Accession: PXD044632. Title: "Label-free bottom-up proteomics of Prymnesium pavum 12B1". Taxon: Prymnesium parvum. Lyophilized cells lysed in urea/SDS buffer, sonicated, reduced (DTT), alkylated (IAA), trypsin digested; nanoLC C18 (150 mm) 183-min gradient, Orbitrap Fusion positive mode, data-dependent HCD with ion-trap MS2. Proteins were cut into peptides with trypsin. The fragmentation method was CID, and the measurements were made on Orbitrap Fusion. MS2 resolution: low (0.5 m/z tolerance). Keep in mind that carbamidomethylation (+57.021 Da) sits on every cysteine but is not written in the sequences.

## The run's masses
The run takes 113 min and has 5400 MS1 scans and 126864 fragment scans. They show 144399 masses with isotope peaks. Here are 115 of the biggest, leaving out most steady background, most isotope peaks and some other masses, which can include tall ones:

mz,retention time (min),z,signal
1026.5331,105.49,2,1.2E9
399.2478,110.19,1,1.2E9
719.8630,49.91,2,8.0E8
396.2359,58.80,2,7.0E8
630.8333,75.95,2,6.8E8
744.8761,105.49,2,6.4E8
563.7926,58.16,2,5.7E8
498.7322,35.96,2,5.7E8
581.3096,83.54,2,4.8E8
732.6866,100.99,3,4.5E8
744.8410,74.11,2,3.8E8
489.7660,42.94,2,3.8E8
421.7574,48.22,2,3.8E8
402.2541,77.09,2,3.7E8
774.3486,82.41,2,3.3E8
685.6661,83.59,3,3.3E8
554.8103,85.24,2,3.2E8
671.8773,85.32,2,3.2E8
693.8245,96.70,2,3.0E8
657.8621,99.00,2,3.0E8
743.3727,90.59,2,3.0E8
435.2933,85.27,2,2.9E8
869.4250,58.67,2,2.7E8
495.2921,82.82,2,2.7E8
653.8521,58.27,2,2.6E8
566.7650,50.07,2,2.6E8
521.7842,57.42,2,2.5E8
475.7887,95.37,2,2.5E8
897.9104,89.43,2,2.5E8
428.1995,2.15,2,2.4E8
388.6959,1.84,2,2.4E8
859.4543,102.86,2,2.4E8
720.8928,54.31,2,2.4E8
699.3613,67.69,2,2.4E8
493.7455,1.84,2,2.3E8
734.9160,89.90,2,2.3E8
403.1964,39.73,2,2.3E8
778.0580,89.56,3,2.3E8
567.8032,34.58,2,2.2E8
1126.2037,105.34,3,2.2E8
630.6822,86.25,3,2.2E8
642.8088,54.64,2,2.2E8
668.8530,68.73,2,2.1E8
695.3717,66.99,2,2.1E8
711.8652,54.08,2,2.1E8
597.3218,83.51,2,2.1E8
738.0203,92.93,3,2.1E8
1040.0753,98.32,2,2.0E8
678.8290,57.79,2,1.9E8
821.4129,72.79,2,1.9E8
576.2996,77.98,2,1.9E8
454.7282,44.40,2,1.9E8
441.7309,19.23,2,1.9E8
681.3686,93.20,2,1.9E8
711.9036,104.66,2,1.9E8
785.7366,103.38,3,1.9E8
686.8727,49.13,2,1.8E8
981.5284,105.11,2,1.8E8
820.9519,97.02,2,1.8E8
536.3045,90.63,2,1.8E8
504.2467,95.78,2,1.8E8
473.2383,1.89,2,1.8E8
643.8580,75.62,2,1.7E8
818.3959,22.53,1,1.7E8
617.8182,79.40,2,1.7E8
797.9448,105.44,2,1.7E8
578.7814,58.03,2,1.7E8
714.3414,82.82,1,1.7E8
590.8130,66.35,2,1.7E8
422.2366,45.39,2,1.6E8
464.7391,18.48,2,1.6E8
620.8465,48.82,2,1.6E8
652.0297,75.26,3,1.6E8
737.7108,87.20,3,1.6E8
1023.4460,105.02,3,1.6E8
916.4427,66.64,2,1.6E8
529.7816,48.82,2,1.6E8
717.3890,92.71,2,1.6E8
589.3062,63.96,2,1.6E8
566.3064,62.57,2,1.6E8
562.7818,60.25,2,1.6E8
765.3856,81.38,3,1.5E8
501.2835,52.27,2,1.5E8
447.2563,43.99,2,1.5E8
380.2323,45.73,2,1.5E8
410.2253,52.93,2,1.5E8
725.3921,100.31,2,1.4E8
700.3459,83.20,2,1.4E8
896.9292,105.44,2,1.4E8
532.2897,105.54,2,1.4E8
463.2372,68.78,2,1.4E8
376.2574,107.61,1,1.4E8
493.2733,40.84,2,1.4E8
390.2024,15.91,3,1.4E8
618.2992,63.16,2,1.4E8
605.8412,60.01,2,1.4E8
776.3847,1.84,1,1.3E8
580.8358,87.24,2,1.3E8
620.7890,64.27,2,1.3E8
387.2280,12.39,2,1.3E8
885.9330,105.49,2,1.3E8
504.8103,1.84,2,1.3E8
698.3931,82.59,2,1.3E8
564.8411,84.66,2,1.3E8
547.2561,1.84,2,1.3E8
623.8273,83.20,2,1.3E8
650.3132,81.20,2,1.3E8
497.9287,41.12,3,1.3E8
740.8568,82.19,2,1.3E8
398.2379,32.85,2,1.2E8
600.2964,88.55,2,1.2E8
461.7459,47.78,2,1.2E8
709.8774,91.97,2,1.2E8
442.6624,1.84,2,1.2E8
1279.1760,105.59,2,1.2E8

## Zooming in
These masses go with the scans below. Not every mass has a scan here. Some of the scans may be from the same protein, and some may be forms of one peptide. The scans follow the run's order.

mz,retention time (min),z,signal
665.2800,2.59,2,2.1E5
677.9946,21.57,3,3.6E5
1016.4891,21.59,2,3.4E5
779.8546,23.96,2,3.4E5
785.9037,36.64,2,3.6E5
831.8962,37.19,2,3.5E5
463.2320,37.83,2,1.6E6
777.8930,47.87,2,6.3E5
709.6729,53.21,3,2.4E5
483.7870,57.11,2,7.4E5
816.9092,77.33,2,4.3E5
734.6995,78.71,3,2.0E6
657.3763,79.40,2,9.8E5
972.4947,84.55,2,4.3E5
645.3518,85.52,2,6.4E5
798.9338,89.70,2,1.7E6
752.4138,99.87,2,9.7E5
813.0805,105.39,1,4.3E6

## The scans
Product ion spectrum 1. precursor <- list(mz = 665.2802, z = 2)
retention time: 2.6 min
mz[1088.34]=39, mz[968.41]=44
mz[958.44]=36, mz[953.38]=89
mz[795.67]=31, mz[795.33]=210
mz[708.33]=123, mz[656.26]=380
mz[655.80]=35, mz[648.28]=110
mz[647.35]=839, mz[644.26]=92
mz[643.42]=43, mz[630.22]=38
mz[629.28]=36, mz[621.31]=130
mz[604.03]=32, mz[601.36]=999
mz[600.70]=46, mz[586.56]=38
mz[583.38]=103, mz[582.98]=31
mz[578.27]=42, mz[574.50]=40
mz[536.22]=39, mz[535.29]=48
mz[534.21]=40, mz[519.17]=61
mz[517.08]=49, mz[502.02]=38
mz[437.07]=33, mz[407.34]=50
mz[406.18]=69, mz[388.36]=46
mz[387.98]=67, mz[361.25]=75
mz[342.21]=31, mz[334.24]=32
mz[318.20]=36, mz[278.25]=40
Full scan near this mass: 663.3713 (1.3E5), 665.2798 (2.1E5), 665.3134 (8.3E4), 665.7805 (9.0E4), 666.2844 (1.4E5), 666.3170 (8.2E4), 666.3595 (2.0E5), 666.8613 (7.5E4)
Interpretation: SSSDGTSSSQQMK [0.99]
Identified fragments:
ion	m/z
y2	278.25
y4	534.21
y11 2+	578.27
y5	621.31
prec-H2O 2+	656.26
y6	708.33
y7	795.33
y9	953.38

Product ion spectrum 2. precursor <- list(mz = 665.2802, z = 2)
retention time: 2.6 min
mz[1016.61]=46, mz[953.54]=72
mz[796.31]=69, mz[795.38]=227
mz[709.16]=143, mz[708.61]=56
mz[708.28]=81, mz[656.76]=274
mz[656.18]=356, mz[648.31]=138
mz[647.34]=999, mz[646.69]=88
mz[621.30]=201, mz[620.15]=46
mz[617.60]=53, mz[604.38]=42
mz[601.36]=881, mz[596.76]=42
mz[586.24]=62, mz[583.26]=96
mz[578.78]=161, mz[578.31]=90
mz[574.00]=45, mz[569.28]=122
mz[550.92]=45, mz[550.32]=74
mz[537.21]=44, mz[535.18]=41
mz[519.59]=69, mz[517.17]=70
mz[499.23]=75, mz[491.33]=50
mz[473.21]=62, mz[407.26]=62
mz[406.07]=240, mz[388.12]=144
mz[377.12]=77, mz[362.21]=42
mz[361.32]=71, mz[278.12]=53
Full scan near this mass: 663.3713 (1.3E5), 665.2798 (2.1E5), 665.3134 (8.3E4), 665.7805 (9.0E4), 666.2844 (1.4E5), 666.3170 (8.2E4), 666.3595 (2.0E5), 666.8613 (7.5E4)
Same precursor as scan 1 and at about the same time. The peaks in common include that scan's y2, y5, y6, y7, y9 and y11 2+.
Interpretation: SSSDGTSSSQQMK [0.99]
Identified fragments:
ion	m/z
y2	278.12
b4	377.12
y3-H2O	388.12
y3 or a5	406.07
b6	535.18
y11-H2O 2+	569.28
y11 2+	578.31
y5	621.30
prec-H2O 2+	656.18
y6	708.28
b8	709.16
y7	795.38
b9	796.31
y9	953.54

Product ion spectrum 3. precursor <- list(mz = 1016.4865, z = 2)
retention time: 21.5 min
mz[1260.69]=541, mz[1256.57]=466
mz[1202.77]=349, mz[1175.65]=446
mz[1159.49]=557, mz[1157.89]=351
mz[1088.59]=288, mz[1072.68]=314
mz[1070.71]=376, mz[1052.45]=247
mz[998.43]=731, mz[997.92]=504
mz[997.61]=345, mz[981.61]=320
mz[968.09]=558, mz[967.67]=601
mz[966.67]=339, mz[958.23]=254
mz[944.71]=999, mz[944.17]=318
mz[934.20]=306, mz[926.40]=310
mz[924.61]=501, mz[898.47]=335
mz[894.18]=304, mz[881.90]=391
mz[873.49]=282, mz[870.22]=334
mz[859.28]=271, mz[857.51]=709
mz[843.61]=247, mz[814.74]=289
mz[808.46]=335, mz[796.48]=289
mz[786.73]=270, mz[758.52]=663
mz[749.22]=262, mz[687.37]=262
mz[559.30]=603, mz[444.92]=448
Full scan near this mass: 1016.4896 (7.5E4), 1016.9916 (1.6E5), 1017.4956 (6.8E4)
Interpretation: AAQATGSGQTSQSVAQQQQR [0.90]
Identified fragments:
ion	m/z
y4	559.30
y5	687.37
y6	758.52
y7	857.51
b10	873.49
y8	944.71
y9	1072.68
b12	1088.59
y10	1159.49
b13	1175.65
y11	1260.69

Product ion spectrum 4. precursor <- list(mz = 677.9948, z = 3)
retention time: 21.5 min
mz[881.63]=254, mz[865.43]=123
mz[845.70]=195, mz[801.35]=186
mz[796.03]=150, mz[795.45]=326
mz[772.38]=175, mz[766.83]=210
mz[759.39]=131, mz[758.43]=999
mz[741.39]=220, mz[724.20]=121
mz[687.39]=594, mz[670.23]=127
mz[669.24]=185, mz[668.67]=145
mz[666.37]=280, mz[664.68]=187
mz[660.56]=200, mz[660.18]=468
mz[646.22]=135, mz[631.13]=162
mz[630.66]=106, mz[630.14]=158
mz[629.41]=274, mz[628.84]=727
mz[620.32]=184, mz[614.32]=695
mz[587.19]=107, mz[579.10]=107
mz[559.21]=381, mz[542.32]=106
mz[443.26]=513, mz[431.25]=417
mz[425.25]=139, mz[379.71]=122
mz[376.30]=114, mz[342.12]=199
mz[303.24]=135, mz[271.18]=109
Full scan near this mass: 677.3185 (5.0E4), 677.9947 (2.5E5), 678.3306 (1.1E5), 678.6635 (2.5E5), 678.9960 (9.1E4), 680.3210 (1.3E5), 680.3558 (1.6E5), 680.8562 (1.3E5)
Same neutral mass as scan 3, at another charge and at about the same time. Shared peaks include that scan's y4, y5 and y6.
Interpretation: AAQATGSGQTSQSVAQQQQR [0.99]
Identified fragments:
ion	m/z
b3	271.18
y2	303.24
b4	342.12
y6 2+	379.71
b5-H2O	425.25
y3	431.25
b5	443.26
y4-NH3	542.32
y4	559.21
b7	587.19
b14-H2O 2+	628.84
y11 2+	631.13
y5	687.39
y6-NH3	741.39
y6	758.43
y6 iso1	759.39
y14 2+	766.83
b9	772.38
y15 2+	795.45
b17 2+	801.35
b18 2+	865.43
y17 2+	881.63

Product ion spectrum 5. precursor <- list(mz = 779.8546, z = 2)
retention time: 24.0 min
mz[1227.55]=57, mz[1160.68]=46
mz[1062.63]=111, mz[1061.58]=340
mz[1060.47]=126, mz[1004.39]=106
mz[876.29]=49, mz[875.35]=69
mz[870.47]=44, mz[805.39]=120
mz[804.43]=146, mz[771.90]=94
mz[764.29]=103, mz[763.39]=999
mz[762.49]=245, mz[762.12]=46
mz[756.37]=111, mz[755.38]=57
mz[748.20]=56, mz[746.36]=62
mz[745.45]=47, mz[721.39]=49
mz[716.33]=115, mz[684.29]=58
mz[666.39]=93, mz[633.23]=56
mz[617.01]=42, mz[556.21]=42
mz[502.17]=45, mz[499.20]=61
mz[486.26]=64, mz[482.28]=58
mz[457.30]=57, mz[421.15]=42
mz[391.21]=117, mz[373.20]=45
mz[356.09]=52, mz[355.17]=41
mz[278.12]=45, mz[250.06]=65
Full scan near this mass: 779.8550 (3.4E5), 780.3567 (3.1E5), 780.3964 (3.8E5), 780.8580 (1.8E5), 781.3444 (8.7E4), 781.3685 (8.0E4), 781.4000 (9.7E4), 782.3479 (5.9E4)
Interpretation: GEAAAVGGAAGGGGGEGEGK [0.90]
Identified fragments:
ion	m/z
y4-NH3	373.20
b6	499.20
b7	556.21
y7	633.23
b9-H2O	666.39
b9	684.29
b10	755.38
y10	804.43
y11	875.35
y11 iso1	876.29
y14	1060.47

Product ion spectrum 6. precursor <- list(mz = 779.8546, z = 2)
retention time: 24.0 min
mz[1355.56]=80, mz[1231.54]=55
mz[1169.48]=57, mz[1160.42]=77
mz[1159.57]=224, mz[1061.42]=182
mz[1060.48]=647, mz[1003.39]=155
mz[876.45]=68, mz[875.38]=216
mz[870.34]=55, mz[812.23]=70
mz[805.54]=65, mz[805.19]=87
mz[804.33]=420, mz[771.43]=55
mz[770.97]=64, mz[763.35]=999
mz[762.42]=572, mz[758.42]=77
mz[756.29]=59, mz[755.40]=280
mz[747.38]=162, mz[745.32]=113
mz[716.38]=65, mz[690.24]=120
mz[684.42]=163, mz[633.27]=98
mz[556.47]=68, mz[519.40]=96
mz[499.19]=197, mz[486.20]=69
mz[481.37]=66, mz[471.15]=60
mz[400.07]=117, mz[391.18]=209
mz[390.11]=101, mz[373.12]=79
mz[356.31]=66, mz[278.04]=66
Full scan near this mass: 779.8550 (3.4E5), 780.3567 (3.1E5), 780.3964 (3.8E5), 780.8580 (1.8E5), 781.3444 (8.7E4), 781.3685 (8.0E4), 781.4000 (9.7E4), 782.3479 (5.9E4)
Same precursor as scan 5 and at about the same time. The peaks in common include that scan's b6, b9, b10, y7, y10, y11 and y14.
Interpretation: GEAAAVGGAAGGGGGEGEGK [0.99]
Identified fragments:
ion	m/z
y4-NH3	373.12
y4	390.11
b5	400.07
a6	471.15
b6-H2O	481.37
b6	499.19
y5	519.40
y7	633.27
b9	684.42
y8	690.24
y9	747.38
b10	755.40
b10 iso1	756.29
prec-H2O 2+	770.97
y10	804.33
y10 iso1	805.19
b11	812.23
y11	875.38
y11 iso1	876.45
y13	1003.39
y14	1060.48
y14 iso1	1061.42
y15	1159.57
y15 iso1	1160.42
b16	1169.48

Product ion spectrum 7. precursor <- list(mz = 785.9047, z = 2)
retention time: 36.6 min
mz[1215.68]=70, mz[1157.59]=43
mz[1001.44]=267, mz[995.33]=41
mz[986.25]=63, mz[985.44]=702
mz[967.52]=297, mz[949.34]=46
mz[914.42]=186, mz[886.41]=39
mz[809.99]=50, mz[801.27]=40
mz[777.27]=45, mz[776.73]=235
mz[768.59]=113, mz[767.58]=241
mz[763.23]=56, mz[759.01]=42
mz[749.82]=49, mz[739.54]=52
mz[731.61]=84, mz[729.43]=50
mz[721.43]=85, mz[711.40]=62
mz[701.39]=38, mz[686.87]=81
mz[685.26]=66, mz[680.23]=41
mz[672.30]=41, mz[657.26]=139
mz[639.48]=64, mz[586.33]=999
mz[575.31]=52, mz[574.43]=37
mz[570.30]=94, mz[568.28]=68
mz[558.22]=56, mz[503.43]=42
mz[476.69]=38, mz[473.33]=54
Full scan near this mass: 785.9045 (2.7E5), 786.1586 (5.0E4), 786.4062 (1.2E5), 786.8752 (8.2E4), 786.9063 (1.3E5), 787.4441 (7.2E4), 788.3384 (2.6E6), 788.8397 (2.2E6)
Interpretation: VQQTISEGAAPPGSTK [0.90]
Identified fragments:
ion	m/z
y6-H2O	568.28
b5	570.30
y6	586.33
y7 or b6	657.26
y14 2+	672.30
y8-NH3	711.40
prec-H2O 2+	776.73
a9	886.41
y10 or b9	914.42
b10-H2O	967.52
b10	985.44
b10 iso1	986.25
y11	1001.44
y13	1215.68

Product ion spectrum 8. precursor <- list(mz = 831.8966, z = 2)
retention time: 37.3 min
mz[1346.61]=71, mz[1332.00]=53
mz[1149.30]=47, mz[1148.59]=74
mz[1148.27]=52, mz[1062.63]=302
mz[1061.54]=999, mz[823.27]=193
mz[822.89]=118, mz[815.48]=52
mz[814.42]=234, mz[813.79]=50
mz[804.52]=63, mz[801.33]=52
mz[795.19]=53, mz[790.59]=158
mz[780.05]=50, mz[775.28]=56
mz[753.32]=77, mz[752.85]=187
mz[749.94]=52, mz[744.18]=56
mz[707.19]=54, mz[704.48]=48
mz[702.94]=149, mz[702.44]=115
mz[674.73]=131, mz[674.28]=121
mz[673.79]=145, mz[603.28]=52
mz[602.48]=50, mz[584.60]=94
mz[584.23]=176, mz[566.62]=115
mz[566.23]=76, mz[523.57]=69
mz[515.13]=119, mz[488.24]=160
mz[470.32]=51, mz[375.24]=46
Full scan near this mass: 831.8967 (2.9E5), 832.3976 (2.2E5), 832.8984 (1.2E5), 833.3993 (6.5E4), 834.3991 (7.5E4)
Interpretation: SATGPTSPSSSSQLEAR [0.99]
Identified fragments:
ion	m/z
y3	375.24
y4-H2O	470.32
y4	488.24
b6	515.13
b7-H2O	584.23
b7	602.48
y13 2+	673.79
y14 2+	702.44
y15 2+	752.85
y7	790.59
prec-H2O 2+	822.89
y10	1061.54
y10 iso1	1062.63
y11	1148.59
y13	1346.61

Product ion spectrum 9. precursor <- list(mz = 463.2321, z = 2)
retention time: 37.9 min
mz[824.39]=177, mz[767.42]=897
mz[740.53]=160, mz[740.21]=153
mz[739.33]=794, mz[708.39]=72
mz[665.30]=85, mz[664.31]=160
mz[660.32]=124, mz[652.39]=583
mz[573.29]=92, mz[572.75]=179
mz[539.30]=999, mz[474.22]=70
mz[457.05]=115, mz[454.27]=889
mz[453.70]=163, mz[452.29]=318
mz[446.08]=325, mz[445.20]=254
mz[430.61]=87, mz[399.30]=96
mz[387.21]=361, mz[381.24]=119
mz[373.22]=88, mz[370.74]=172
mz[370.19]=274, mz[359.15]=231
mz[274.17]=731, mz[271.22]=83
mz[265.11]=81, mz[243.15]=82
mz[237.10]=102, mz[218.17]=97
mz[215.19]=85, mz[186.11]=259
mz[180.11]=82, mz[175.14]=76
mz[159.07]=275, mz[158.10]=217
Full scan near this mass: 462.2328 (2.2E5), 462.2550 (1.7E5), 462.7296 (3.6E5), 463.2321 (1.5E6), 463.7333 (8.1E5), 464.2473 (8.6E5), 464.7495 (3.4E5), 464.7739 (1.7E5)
Interpretation: TGDLSAYAK [0.99]
Identified fragments:
ion	m/z
b2	159.07
y2	218.17
b3	274.17
y3	381.24
b4	387.21
y4	452.29
prec-H2O 2+	454.27
b5	474.22
y5	539.30
y6	652.39
b7	708.39
y7	767.42
y8	824.39

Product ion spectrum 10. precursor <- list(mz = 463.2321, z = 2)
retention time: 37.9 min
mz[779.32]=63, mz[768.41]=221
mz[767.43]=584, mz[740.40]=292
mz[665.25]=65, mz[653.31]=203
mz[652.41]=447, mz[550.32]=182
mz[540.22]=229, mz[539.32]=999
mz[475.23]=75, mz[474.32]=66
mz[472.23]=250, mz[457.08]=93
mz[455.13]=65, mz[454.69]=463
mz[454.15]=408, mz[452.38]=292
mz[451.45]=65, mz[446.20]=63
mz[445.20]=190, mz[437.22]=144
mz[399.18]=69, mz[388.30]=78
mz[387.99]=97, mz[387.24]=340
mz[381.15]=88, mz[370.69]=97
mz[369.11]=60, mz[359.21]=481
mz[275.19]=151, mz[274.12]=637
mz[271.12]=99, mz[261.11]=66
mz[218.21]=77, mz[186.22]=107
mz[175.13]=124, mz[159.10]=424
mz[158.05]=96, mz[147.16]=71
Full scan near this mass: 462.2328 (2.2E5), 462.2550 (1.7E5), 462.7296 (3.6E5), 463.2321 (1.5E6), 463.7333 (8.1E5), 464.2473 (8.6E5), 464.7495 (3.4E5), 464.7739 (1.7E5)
The same precursor as scan 9 and at about the same time. The peaks in common include scan 9's b4, b5, y2, y3, y4, y5, y6 and y7.
Interpretation: TGDLSAYAK [0.99]
Identified fragments:
ion	m/z
y1	147.16
b2	159.10
y2	218.21
b3	274.12
b4-H2O	369.11
y3	381.15
b4	387.24
y4	452.38
prec-H2O 2+	454.69
b5	474.32
y5	539.32
y5 iso1	540.22
y6	652.41
y6 iso1	653.31
y7	767.43
y7 iso1	768.41
b8	779.32

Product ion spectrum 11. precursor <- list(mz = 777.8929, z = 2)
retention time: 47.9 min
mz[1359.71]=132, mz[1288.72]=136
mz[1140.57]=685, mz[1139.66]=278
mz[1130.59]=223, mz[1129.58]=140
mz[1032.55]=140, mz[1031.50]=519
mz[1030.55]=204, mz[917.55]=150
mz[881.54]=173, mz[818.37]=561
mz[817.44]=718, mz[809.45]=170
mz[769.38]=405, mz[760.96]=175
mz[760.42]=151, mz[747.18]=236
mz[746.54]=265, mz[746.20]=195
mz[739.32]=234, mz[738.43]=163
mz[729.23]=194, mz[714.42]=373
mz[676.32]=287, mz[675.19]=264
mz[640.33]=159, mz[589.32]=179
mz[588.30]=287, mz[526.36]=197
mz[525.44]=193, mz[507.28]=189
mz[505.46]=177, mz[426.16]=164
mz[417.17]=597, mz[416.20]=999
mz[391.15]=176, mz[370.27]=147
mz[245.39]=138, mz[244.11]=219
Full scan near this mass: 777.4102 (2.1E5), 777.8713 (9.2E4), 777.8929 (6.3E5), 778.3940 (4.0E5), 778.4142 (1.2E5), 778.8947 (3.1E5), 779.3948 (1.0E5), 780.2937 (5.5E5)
Interpretation: VPASAVNVAASGDPSGR [0.90]
Identified fragments:
ion	m/z
y4	416.20
b5	426.16
b6-H2O	507.28
b6	525.44
y6	588.30
y7	675.19
b8	738.43
y8	746.54
prec-H2O 2+	769.38
b9	809.45
y9	817.44
y11	1030.55
y12	1129.58
b13	1139.66

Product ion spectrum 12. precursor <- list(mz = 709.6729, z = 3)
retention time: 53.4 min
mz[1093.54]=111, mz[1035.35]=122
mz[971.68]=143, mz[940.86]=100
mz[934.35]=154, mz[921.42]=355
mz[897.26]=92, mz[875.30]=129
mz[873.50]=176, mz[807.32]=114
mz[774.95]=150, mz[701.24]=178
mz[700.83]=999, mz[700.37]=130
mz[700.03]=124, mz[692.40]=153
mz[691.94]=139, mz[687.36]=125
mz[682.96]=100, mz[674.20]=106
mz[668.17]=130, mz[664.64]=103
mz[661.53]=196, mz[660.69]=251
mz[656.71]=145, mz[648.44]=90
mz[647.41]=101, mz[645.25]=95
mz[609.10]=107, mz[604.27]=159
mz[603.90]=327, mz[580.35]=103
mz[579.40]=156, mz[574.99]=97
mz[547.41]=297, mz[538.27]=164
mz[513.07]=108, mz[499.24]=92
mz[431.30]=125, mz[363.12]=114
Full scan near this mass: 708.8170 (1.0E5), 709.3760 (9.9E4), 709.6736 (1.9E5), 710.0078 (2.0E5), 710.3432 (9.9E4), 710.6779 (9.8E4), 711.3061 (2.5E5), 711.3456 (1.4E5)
Interpretation: TTLNHADSGPVINDTEVDTK [0.90]
Identified fragments:
ion	m/z
y3	363.12
b11-H2O 2+	538.27
b11 2+	547.41
b12 2+	603.90
b13 2+	660.69
y6	692.40
y7	807.32
b9	897.26
y8	921.42
b18 2+	940.86
b11	1093.54

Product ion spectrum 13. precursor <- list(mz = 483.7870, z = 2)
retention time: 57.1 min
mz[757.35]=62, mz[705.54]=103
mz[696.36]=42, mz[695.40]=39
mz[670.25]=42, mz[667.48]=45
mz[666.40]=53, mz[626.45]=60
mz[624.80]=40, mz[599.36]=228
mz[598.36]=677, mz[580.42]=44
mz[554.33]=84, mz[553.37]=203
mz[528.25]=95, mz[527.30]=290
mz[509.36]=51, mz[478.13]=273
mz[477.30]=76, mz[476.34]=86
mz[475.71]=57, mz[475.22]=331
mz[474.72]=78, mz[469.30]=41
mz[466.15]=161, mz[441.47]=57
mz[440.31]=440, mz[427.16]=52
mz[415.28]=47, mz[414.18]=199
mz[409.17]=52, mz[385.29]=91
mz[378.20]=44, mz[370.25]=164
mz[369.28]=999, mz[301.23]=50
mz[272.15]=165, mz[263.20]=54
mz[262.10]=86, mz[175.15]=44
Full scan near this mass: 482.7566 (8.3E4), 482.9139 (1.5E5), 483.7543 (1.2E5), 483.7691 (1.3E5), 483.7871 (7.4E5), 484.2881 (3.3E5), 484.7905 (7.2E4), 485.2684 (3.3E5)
Interpretation: SAAALLAPPR [0.99]
Identified fragments:
ion	m/z
y1	175.15
y2	272.15
b4	301.23
y3	369.28
y3 iso1	370.25
b5	414.18
b5 iso1	415.28
y4	440.31
y4 iso1	441.47
prec-H2O 2+	475.22
b6-H2O	509.36
b6	527.30
b6 iso1	528.25
y5	553.37
y5 iso1	554.33
b7-H2O	580.42
b7	598.36
b7 iso1	599.36
y6	666.40
b8	695.40

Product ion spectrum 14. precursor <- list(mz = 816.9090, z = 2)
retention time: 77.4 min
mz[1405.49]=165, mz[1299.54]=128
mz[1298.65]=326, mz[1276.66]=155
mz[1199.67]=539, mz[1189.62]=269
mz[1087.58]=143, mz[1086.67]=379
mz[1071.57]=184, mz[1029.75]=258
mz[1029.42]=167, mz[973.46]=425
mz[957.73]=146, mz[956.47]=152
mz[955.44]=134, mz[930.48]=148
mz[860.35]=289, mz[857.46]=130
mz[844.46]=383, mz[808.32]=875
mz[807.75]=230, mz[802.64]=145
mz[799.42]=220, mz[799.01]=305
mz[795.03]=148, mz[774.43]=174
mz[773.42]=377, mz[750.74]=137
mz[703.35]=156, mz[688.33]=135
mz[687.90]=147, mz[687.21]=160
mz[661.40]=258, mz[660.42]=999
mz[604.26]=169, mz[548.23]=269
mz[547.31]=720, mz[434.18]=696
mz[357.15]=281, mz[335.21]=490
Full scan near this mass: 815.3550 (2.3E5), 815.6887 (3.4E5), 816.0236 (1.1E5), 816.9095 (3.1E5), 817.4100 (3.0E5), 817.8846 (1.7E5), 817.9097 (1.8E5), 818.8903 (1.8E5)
Interpretation: VQESCGQAILLVCR [0.99]
Identified fragments:
ion	m/z
y2	335.21
b3	357.15
y3	434.18
y4	547.31
y4 iso1	548.23
b5	604.26
y5	660.42
y12 2+	703.35
y6	773.42
y6 iso1	774.43
prec-H2O 2+	808.32
y7	844.46
b8	860.35
b9-H2O	955.44
b9-NH3	956.47
b9	973.46
y9	1029.75
b10	1086.67
b10 iso1	1087.58
y10	1189.62
b11	1199.67
y11	1276.66
b12	1298.65
b12 iso1	1299.54

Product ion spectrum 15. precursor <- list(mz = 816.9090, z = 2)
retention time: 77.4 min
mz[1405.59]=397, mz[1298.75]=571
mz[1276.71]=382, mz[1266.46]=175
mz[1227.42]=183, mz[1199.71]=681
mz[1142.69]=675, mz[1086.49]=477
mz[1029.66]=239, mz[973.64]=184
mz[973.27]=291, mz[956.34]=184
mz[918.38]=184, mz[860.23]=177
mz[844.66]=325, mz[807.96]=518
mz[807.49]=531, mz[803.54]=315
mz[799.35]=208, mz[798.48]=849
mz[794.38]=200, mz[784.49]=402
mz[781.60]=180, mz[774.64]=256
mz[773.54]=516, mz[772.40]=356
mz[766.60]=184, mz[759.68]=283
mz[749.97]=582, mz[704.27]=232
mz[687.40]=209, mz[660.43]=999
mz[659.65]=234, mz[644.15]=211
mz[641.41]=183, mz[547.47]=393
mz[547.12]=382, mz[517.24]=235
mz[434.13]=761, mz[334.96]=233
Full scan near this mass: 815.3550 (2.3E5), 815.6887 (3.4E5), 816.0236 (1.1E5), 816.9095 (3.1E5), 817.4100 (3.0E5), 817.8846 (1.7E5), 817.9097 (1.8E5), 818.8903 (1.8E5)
The same precursor as scan 14 and at about the same time. Shared peaks include scan 14's y2, y3, y4, y5, y6, y7, y9 and y11.
Interpretation: VQESCGQAILLVCR [0.99]
Identified fragments:
ion	m/z
y2	334.96
y3	434.13
y4	547.47
b6-NH3	644.15
y5	660.43
y6	773.54
y6 iso1	774.64
prec-H2O 2+	807.49
y7	844.66
b8	860.23
b9-NH3	956.34
b9	973.27
y9	1029.66
b10	1086.49
b11	1199.71
y11	1276.71
b12	1298.75
y12	1405.59

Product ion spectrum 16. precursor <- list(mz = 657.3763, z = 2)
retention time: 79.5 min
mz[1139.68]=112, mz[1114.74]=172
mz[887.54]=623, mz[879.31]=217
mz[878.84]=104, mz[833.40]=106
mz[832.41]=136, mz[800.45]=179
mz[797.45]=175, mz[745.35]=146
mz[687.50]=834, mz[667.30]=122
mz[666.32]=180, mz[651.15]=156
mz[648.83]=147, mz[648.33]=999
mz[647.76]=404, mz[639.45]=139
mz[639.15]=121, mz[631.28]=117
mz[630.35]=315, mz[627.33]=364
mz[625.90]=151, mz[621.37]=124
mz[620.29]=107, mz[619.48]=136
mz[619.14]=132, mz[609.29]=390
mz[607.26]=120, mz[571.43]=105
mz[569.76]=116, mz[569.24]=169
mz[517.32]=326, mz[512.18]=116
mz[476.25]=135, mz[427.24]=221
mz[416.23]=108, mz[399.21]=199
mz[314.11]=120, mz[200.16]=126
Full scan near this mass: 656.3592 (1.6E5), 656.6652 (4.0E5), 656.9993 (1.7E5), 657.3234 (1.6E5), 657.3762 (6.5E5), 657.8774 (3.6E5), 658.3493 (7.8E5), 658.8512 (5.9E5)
Interpretation: AQNISIGLTQIR [0.99]
Identified fragments:
ion	m/z
b2	200.16
b3	314.11
a4 or y3-NH3	399.21
y3	416.23
b4	427.24
y4	517.32
b6-H2O	609.29
b6	627.33
y5	630.35
y5 iso1	631.28
prec-H2O 2+	648.33
b7-H2O	666.32
y6	687.50
b8	797.45
y7	800.45
y8	887.54
y10	1114.74
b11	1139.68

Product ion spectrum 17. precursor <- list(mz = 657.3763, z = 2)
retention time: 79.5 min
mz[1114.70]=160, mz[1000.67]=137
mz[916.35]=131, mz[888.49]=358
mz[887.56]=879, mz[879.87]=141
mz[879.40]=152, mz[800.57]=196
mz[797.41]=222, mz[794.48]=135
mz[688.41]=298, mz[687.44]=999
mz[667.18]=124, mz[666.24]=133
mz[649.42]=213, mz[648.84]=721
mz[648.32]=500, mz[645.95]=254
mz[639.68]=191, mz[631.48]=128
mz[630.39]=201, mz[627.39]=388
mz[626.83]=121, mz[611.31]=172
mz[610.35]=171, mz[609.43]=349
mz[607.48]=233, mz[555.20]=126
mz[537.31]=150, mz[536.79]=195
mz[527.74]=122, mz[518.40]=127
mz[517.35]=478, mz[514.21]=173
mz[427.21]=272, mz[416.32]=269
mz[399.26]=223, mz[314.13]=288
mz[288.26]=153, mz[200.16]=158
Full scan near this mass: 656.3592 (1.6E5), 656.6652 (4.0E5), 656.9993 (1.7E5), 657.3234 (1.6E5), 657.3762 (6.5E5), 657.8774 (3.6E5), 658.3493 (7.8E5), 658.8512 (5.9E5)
The same precursor as scan 16 and at about the same time. Recurring here: scan 16's b8, y3, y4, y5, y6, y7, y8 and y10.
Interpretation: AQNISIGLTQIR [0.99]
Identified fragments:
ion	m/z
b2	200.16
y2	288.26
b3	314.13
a4 or y3-NH3	399.26
y3	416.32
b4	427.21
b5	514.21
y4	517.35
y4 iso1	518.40
b6-H2O	609.43
b6	627.39
y5	630.39
prec-H2O 2+	648.84
y6	687.44
y6 iso1	688.41
b8	797.41
y7	800.57
y8	887.56
y8 iso1	888.49
y9	1000.67
y10	1114.70

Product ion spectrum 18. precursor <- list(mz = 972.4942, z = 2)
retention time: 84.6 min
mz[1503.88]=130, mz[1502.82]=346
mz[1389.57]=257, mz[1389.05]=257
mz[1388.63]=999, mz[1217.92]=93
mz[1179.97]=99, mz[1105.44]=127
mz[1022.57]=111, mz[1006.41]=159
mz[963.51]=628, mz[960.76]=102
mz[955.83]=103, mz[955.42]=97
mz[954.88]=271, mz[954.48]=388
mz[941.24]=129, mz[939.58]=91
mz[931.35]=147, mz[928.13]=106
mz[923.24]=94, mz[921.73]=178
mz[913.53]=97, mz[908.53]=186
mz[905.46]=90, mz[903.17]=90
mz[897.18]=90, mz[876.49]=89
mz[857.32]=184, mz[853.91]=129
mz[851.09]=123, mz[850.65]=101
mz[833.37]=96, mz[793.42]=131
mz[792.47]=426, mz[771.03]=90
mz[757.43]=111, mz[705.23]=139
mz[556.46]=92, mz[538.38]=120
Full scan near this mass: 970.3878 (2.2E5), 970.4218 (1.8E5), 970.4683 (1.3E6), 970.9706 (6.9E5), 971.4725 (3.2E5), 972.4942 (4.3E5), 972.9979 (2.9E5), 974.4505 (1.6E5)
Interpretation: QSILNPDAVTLSSEQVDK [0.90]
Identified fragments:
ion	m/z
b5-H2O	538.38
b5	556.46
y6	705.23
y7	792.47
y7 iso1	793.42
y8	905.46
y17 2+	908.53
prec-H2O 2+	963.51
y9	1006.41
b10-NH3	1022.57
y10	1105.44
y13	1388.63
y14	1502.82
y14 iso1	1503.88

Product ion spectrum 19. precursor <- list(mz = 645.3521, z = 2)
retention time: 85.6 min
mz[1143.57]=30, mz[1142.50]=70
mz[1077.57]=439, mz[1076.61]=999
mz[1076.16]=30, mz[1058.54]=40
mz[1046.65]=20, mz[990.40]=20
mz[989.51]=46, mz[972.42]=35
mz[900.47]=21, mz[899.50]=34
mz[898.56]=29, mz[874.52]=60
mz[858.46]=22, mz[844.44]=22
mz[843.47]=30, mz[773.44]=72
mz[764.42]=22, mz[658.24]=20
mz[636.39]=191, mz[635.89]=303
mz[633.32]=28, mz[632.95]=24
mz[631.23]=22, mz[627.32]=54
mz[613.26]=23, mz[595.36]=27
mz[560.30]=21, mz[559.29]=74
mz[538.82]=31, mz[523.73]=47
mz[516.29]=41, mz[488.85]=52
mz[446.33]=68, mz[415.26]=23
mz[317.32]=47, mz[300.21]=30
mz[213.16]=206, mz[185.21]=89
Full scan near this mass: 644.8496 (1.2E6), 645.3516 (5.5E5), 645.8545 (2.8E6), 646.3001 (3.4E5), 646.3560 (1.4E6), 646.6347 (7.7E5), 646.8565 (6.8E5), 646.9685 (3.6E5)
Interpretation: VISDTDVLEGLK picked at isotope +1 [0.99]
Identified fragments:
ion	m/z
a2	185.21
b2	213.16
y3	317.32
b4	415.26
y4	446.33
b5	516.29
y10 2+	538.82
y5	559.29
y5 iso1	560.30
y11 2+	595.36
b6-H2O	613.26
b6	631.23
prec-H2O 2+	635.89
y7	773.44
b8	843.47
y8	874.52
y9	989.51
y9 iso1	990.40
y10-H2O	1058.54
y10	1076.61
y10 iso1	1077.57
b11	1142.50
b11 iso1	1143.57

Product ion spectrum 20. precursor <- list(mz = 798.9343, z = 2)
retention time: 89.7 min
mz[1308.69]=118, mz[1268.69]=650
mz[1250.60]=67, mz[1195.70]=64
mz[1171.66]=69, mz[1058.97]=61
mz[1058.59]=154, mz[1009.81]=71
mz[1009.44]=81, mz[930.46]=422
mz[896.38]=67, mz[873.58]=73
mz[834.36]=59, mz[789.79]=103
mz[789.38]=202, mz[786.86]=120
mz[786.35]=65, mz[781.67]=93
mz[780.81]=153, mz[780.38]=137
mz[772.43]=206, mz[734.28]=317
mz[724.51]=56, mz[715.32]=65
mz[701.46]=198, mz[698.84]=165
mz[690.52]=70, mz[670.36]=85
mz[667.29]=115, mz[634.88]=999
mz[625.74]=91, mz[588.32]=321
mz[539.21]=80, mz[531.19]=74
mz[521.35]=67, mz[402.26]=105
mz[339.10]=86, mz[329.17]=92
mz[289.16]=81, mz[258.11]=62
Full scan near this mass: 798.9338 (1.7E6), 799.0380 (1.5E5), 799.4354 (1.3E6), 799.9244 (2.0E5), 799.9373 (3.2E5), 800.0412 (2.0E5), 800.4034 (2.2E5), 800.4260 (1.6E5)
Interpretation: SLGAPLQGTALGEIGGR [0.99]
Identified fragments:
ion	m/z
b3	258.11
y3	289.16
b4	329.17
y4	402.26
b6-H2O	521.35
y5	531.19
b6	539.21
y6	588.32
y13 2+	634.88
b7	667.29
y14 2+	670.36
y15 2+	698.84
y7	701.46
b8	724.51
y8	772.43
prec-H2O 2+	789.79
y9	873.58
b10	896.38
y10	930.46
b11	1009.44
y11	1058.59
y12	1171.66
b13	1195.70
y13-H2O	1250.60
y13	1268.69
b14	1308.69

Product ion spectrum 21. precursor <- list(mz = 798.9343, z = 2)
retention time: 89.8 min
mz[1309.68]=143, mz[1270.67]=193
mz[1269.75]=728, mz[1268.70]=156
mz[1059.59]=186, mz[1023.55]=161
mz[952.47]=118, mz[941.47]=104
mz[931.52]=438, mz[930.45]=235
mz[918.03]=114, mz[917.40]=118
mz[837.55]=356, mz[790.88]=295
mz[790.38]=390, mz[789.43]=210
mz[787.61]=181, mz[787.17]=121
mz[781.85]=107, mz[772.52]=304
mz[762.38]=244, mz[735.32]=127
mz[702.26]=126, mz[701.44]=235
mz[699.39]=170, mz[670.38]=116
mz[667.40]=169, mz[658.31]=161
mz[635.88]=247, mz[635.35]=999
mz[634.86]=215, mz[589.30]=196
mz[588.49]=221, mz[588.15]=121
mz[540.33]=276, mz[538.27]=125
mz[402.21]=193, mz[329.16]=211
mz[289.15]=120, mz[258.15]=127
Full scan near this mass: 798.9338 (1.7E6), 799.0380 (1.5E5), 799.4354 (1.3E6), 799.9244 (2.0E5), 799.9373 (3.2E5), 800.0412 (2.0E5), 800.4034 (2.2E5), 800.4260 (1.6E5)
The same precursor as scan 20 and at about the same time. Shared peaks include scan 20's y4, y6, y7, y8, y10, y13, y13 2+ and y14 2+.
Interpretation: SLGAPLQGTALGEIGGR [0.99]
Identified fragments:
ion	m/z
b3	258.15
y3	289.15
b4	329.16
y4	402.21
y6	588.49
y13 2+	635.35
b7	667.40
y14 2+	670.38
y7	701.44
y7 iso1	702.26
y8	772.52
prec-H2O 2+	790.38
y10	930.45
y13	1268.70

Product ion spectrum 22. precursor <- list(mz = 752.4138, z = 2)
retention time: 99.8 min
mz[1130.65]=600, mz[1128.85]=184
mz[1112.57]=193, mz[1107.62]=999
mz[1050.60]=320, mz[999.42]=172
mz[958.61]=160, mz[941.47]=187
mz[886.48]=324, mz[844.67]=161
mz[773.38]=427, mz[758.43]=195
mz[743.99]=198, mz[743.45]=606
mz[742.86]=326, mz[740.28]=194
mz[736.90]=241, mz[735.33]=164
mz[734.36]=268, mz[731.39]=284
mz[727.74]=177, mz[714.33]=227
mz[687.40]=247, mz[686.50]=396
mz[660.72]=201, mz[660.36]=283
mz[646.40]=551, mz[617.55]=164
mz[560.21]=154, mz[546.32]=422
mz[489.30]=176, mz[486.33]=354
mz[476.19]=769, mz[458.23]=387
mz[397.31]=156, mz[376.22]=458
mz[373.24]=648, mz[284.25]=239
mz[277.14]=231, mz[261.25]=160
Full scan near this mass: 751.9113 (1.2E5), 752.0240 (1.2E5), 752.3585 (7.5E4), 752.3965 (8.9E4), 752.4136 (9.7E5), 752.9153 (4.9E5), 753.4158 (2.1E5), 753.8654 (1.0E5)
Interpretation: VLAIGNYLNGLSNR [0.99]
Identified fragments:
ion	m/z
b3	284.25
y3	376.22
b4	397.31
y4	489.30
y5	546.32
y12 2+	646.40
y6	660.36
b7-NH3	714.33
b7	731.39
prec-H2O 2+	743.45
y7	773.38
b8	844.67
b9-NH3	941.47
b9	958.61
y9	1050.60
y10	1107.62

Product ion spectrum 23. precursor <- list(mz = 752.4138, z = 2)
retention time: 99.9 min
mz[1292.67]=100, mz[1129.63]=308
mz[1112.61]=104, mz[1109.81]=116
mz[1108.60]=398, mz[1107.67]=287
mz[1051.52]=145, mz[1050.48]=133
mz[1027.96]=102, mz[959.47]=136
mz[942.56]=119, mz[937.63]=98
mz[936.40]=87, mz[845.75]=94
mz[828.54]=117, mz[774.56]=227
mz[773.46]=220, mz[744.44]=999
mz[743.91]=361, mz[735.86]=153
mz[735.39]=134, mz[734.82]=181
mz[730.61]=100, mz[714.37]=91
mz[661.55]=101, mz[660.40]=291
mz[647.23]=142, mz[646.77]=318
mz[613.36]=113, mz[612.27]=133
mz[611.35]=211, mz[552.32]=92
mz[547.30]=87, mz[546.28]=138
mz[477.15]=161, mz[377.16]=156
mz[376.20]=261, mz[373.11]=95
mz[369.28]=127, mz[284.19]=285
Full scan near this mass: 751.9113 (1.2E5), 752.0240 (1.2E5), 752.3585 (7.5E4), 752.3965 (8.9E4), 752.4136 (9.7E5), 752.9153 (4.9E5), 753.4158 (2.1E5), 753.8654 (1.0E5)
Same precursor as scan 22 and at about the same time. The peaks in common include that scan's b3, y3, y5, y6, y7, y9, y10 and y12 2+.
Interpretation: VLAIGNYLNGLSNR [0.99]
Identified fragments:
ion	m/z
b3	284.19
a4	369.28
y3	376.20
y5	546.28
y12 2+	646.77
y6	660.40
y6 iso1	661.55
b7-NH3	714.37
prec-H2O 2+	743.91
y7	773.46
y8	936.40
y9	1050.48
y10	1107.67

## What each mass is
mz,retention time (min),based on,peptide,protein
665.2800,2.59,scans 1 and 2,SSSDGTSSSQQMK,Formin-like protein (A0AB34KBH9)
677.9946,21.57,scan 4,AAQATGSGQTSQSVAQQQQR,Formin-like protein (A0AB34KBH9)
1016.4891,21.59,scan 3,AAQATGSGQTSQSVAQQQQR,Formin-like protein (A0AB34KBH9)
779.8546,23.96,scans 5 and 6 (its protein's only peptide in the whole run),GEAAAVGGAAGGGGGEGEGK,Anticodon-binding domain-containing protein (A0AB34IBK4) (rests on one peptide)
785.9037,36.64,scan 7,VQQTISEGAAPPGSTK,Formin-like protein (A0AB34KBH9)
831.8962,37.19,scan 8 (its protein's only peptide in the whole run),SATGPTSPSSSSQLEAR,Uncharacterized protein (A0AB34JWE5) (rests on one peptide)
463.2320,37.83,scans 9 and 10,TGDLSAYAK,PH domain-containing protein (A0AB34IN20)
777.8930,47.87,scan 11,VPASAVNVAASGDPSGR,Formin-like protein (A0AB34KBH9)
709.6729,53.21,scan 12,TTLNHADSGPVINDTEVDTK,Formin-like protein (A0AB34KBH9)
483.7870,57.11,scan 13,SAAALLAPPR,PH domain-containing protein (A0AB34IN20)
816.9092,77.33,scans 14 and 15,VQESCGQAILLVCR,PH domain-containing protein (A0AB34IN20)
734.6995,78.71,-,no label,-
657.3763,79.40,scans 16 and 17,AQNISIGLTQIR,Formin-like protein (A0AB34KBH9)
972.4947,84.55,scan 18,QSILNPDAVTLSSEQVDK,Formin-like protein (A0AB34KBH9)
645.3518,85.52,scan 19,VISDTDVLEGLK picked at isotope +1,Formin-like protein (A0AB34KBH9)
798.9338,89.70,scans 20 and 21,SLGAPLQGTALGEIGGR,PH domain-containing protein (A0AB34IN20)
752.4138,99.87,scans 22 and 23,VLAIGNYLNGLSNR,Formin-like protein (A0AB34KBH9)
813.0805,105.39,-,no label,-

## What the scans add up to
- Scans 1, 2, 3, 4, 7, 11, 12, 16, 17, 18, 19, 22 and 23: 9 peptides of Formin-like protein (AB1Y20_001360, A0AB34KBH9). These scans cover residues 129-145, 191-210, 595-610, 883-895, 910-921, 929-946, 1036-1049, 1082-1093 and 1256-1275 of its 1326 residues.
- Scans 9, 10, 13, 14, 15, 20 and 21: 4 peptides of PH domain-containing protein (AB1Y20_012055, A0AB34IN20). These scans cover residues 226-242, 502-511, 581-589 and 680-693 of its 1044 residues.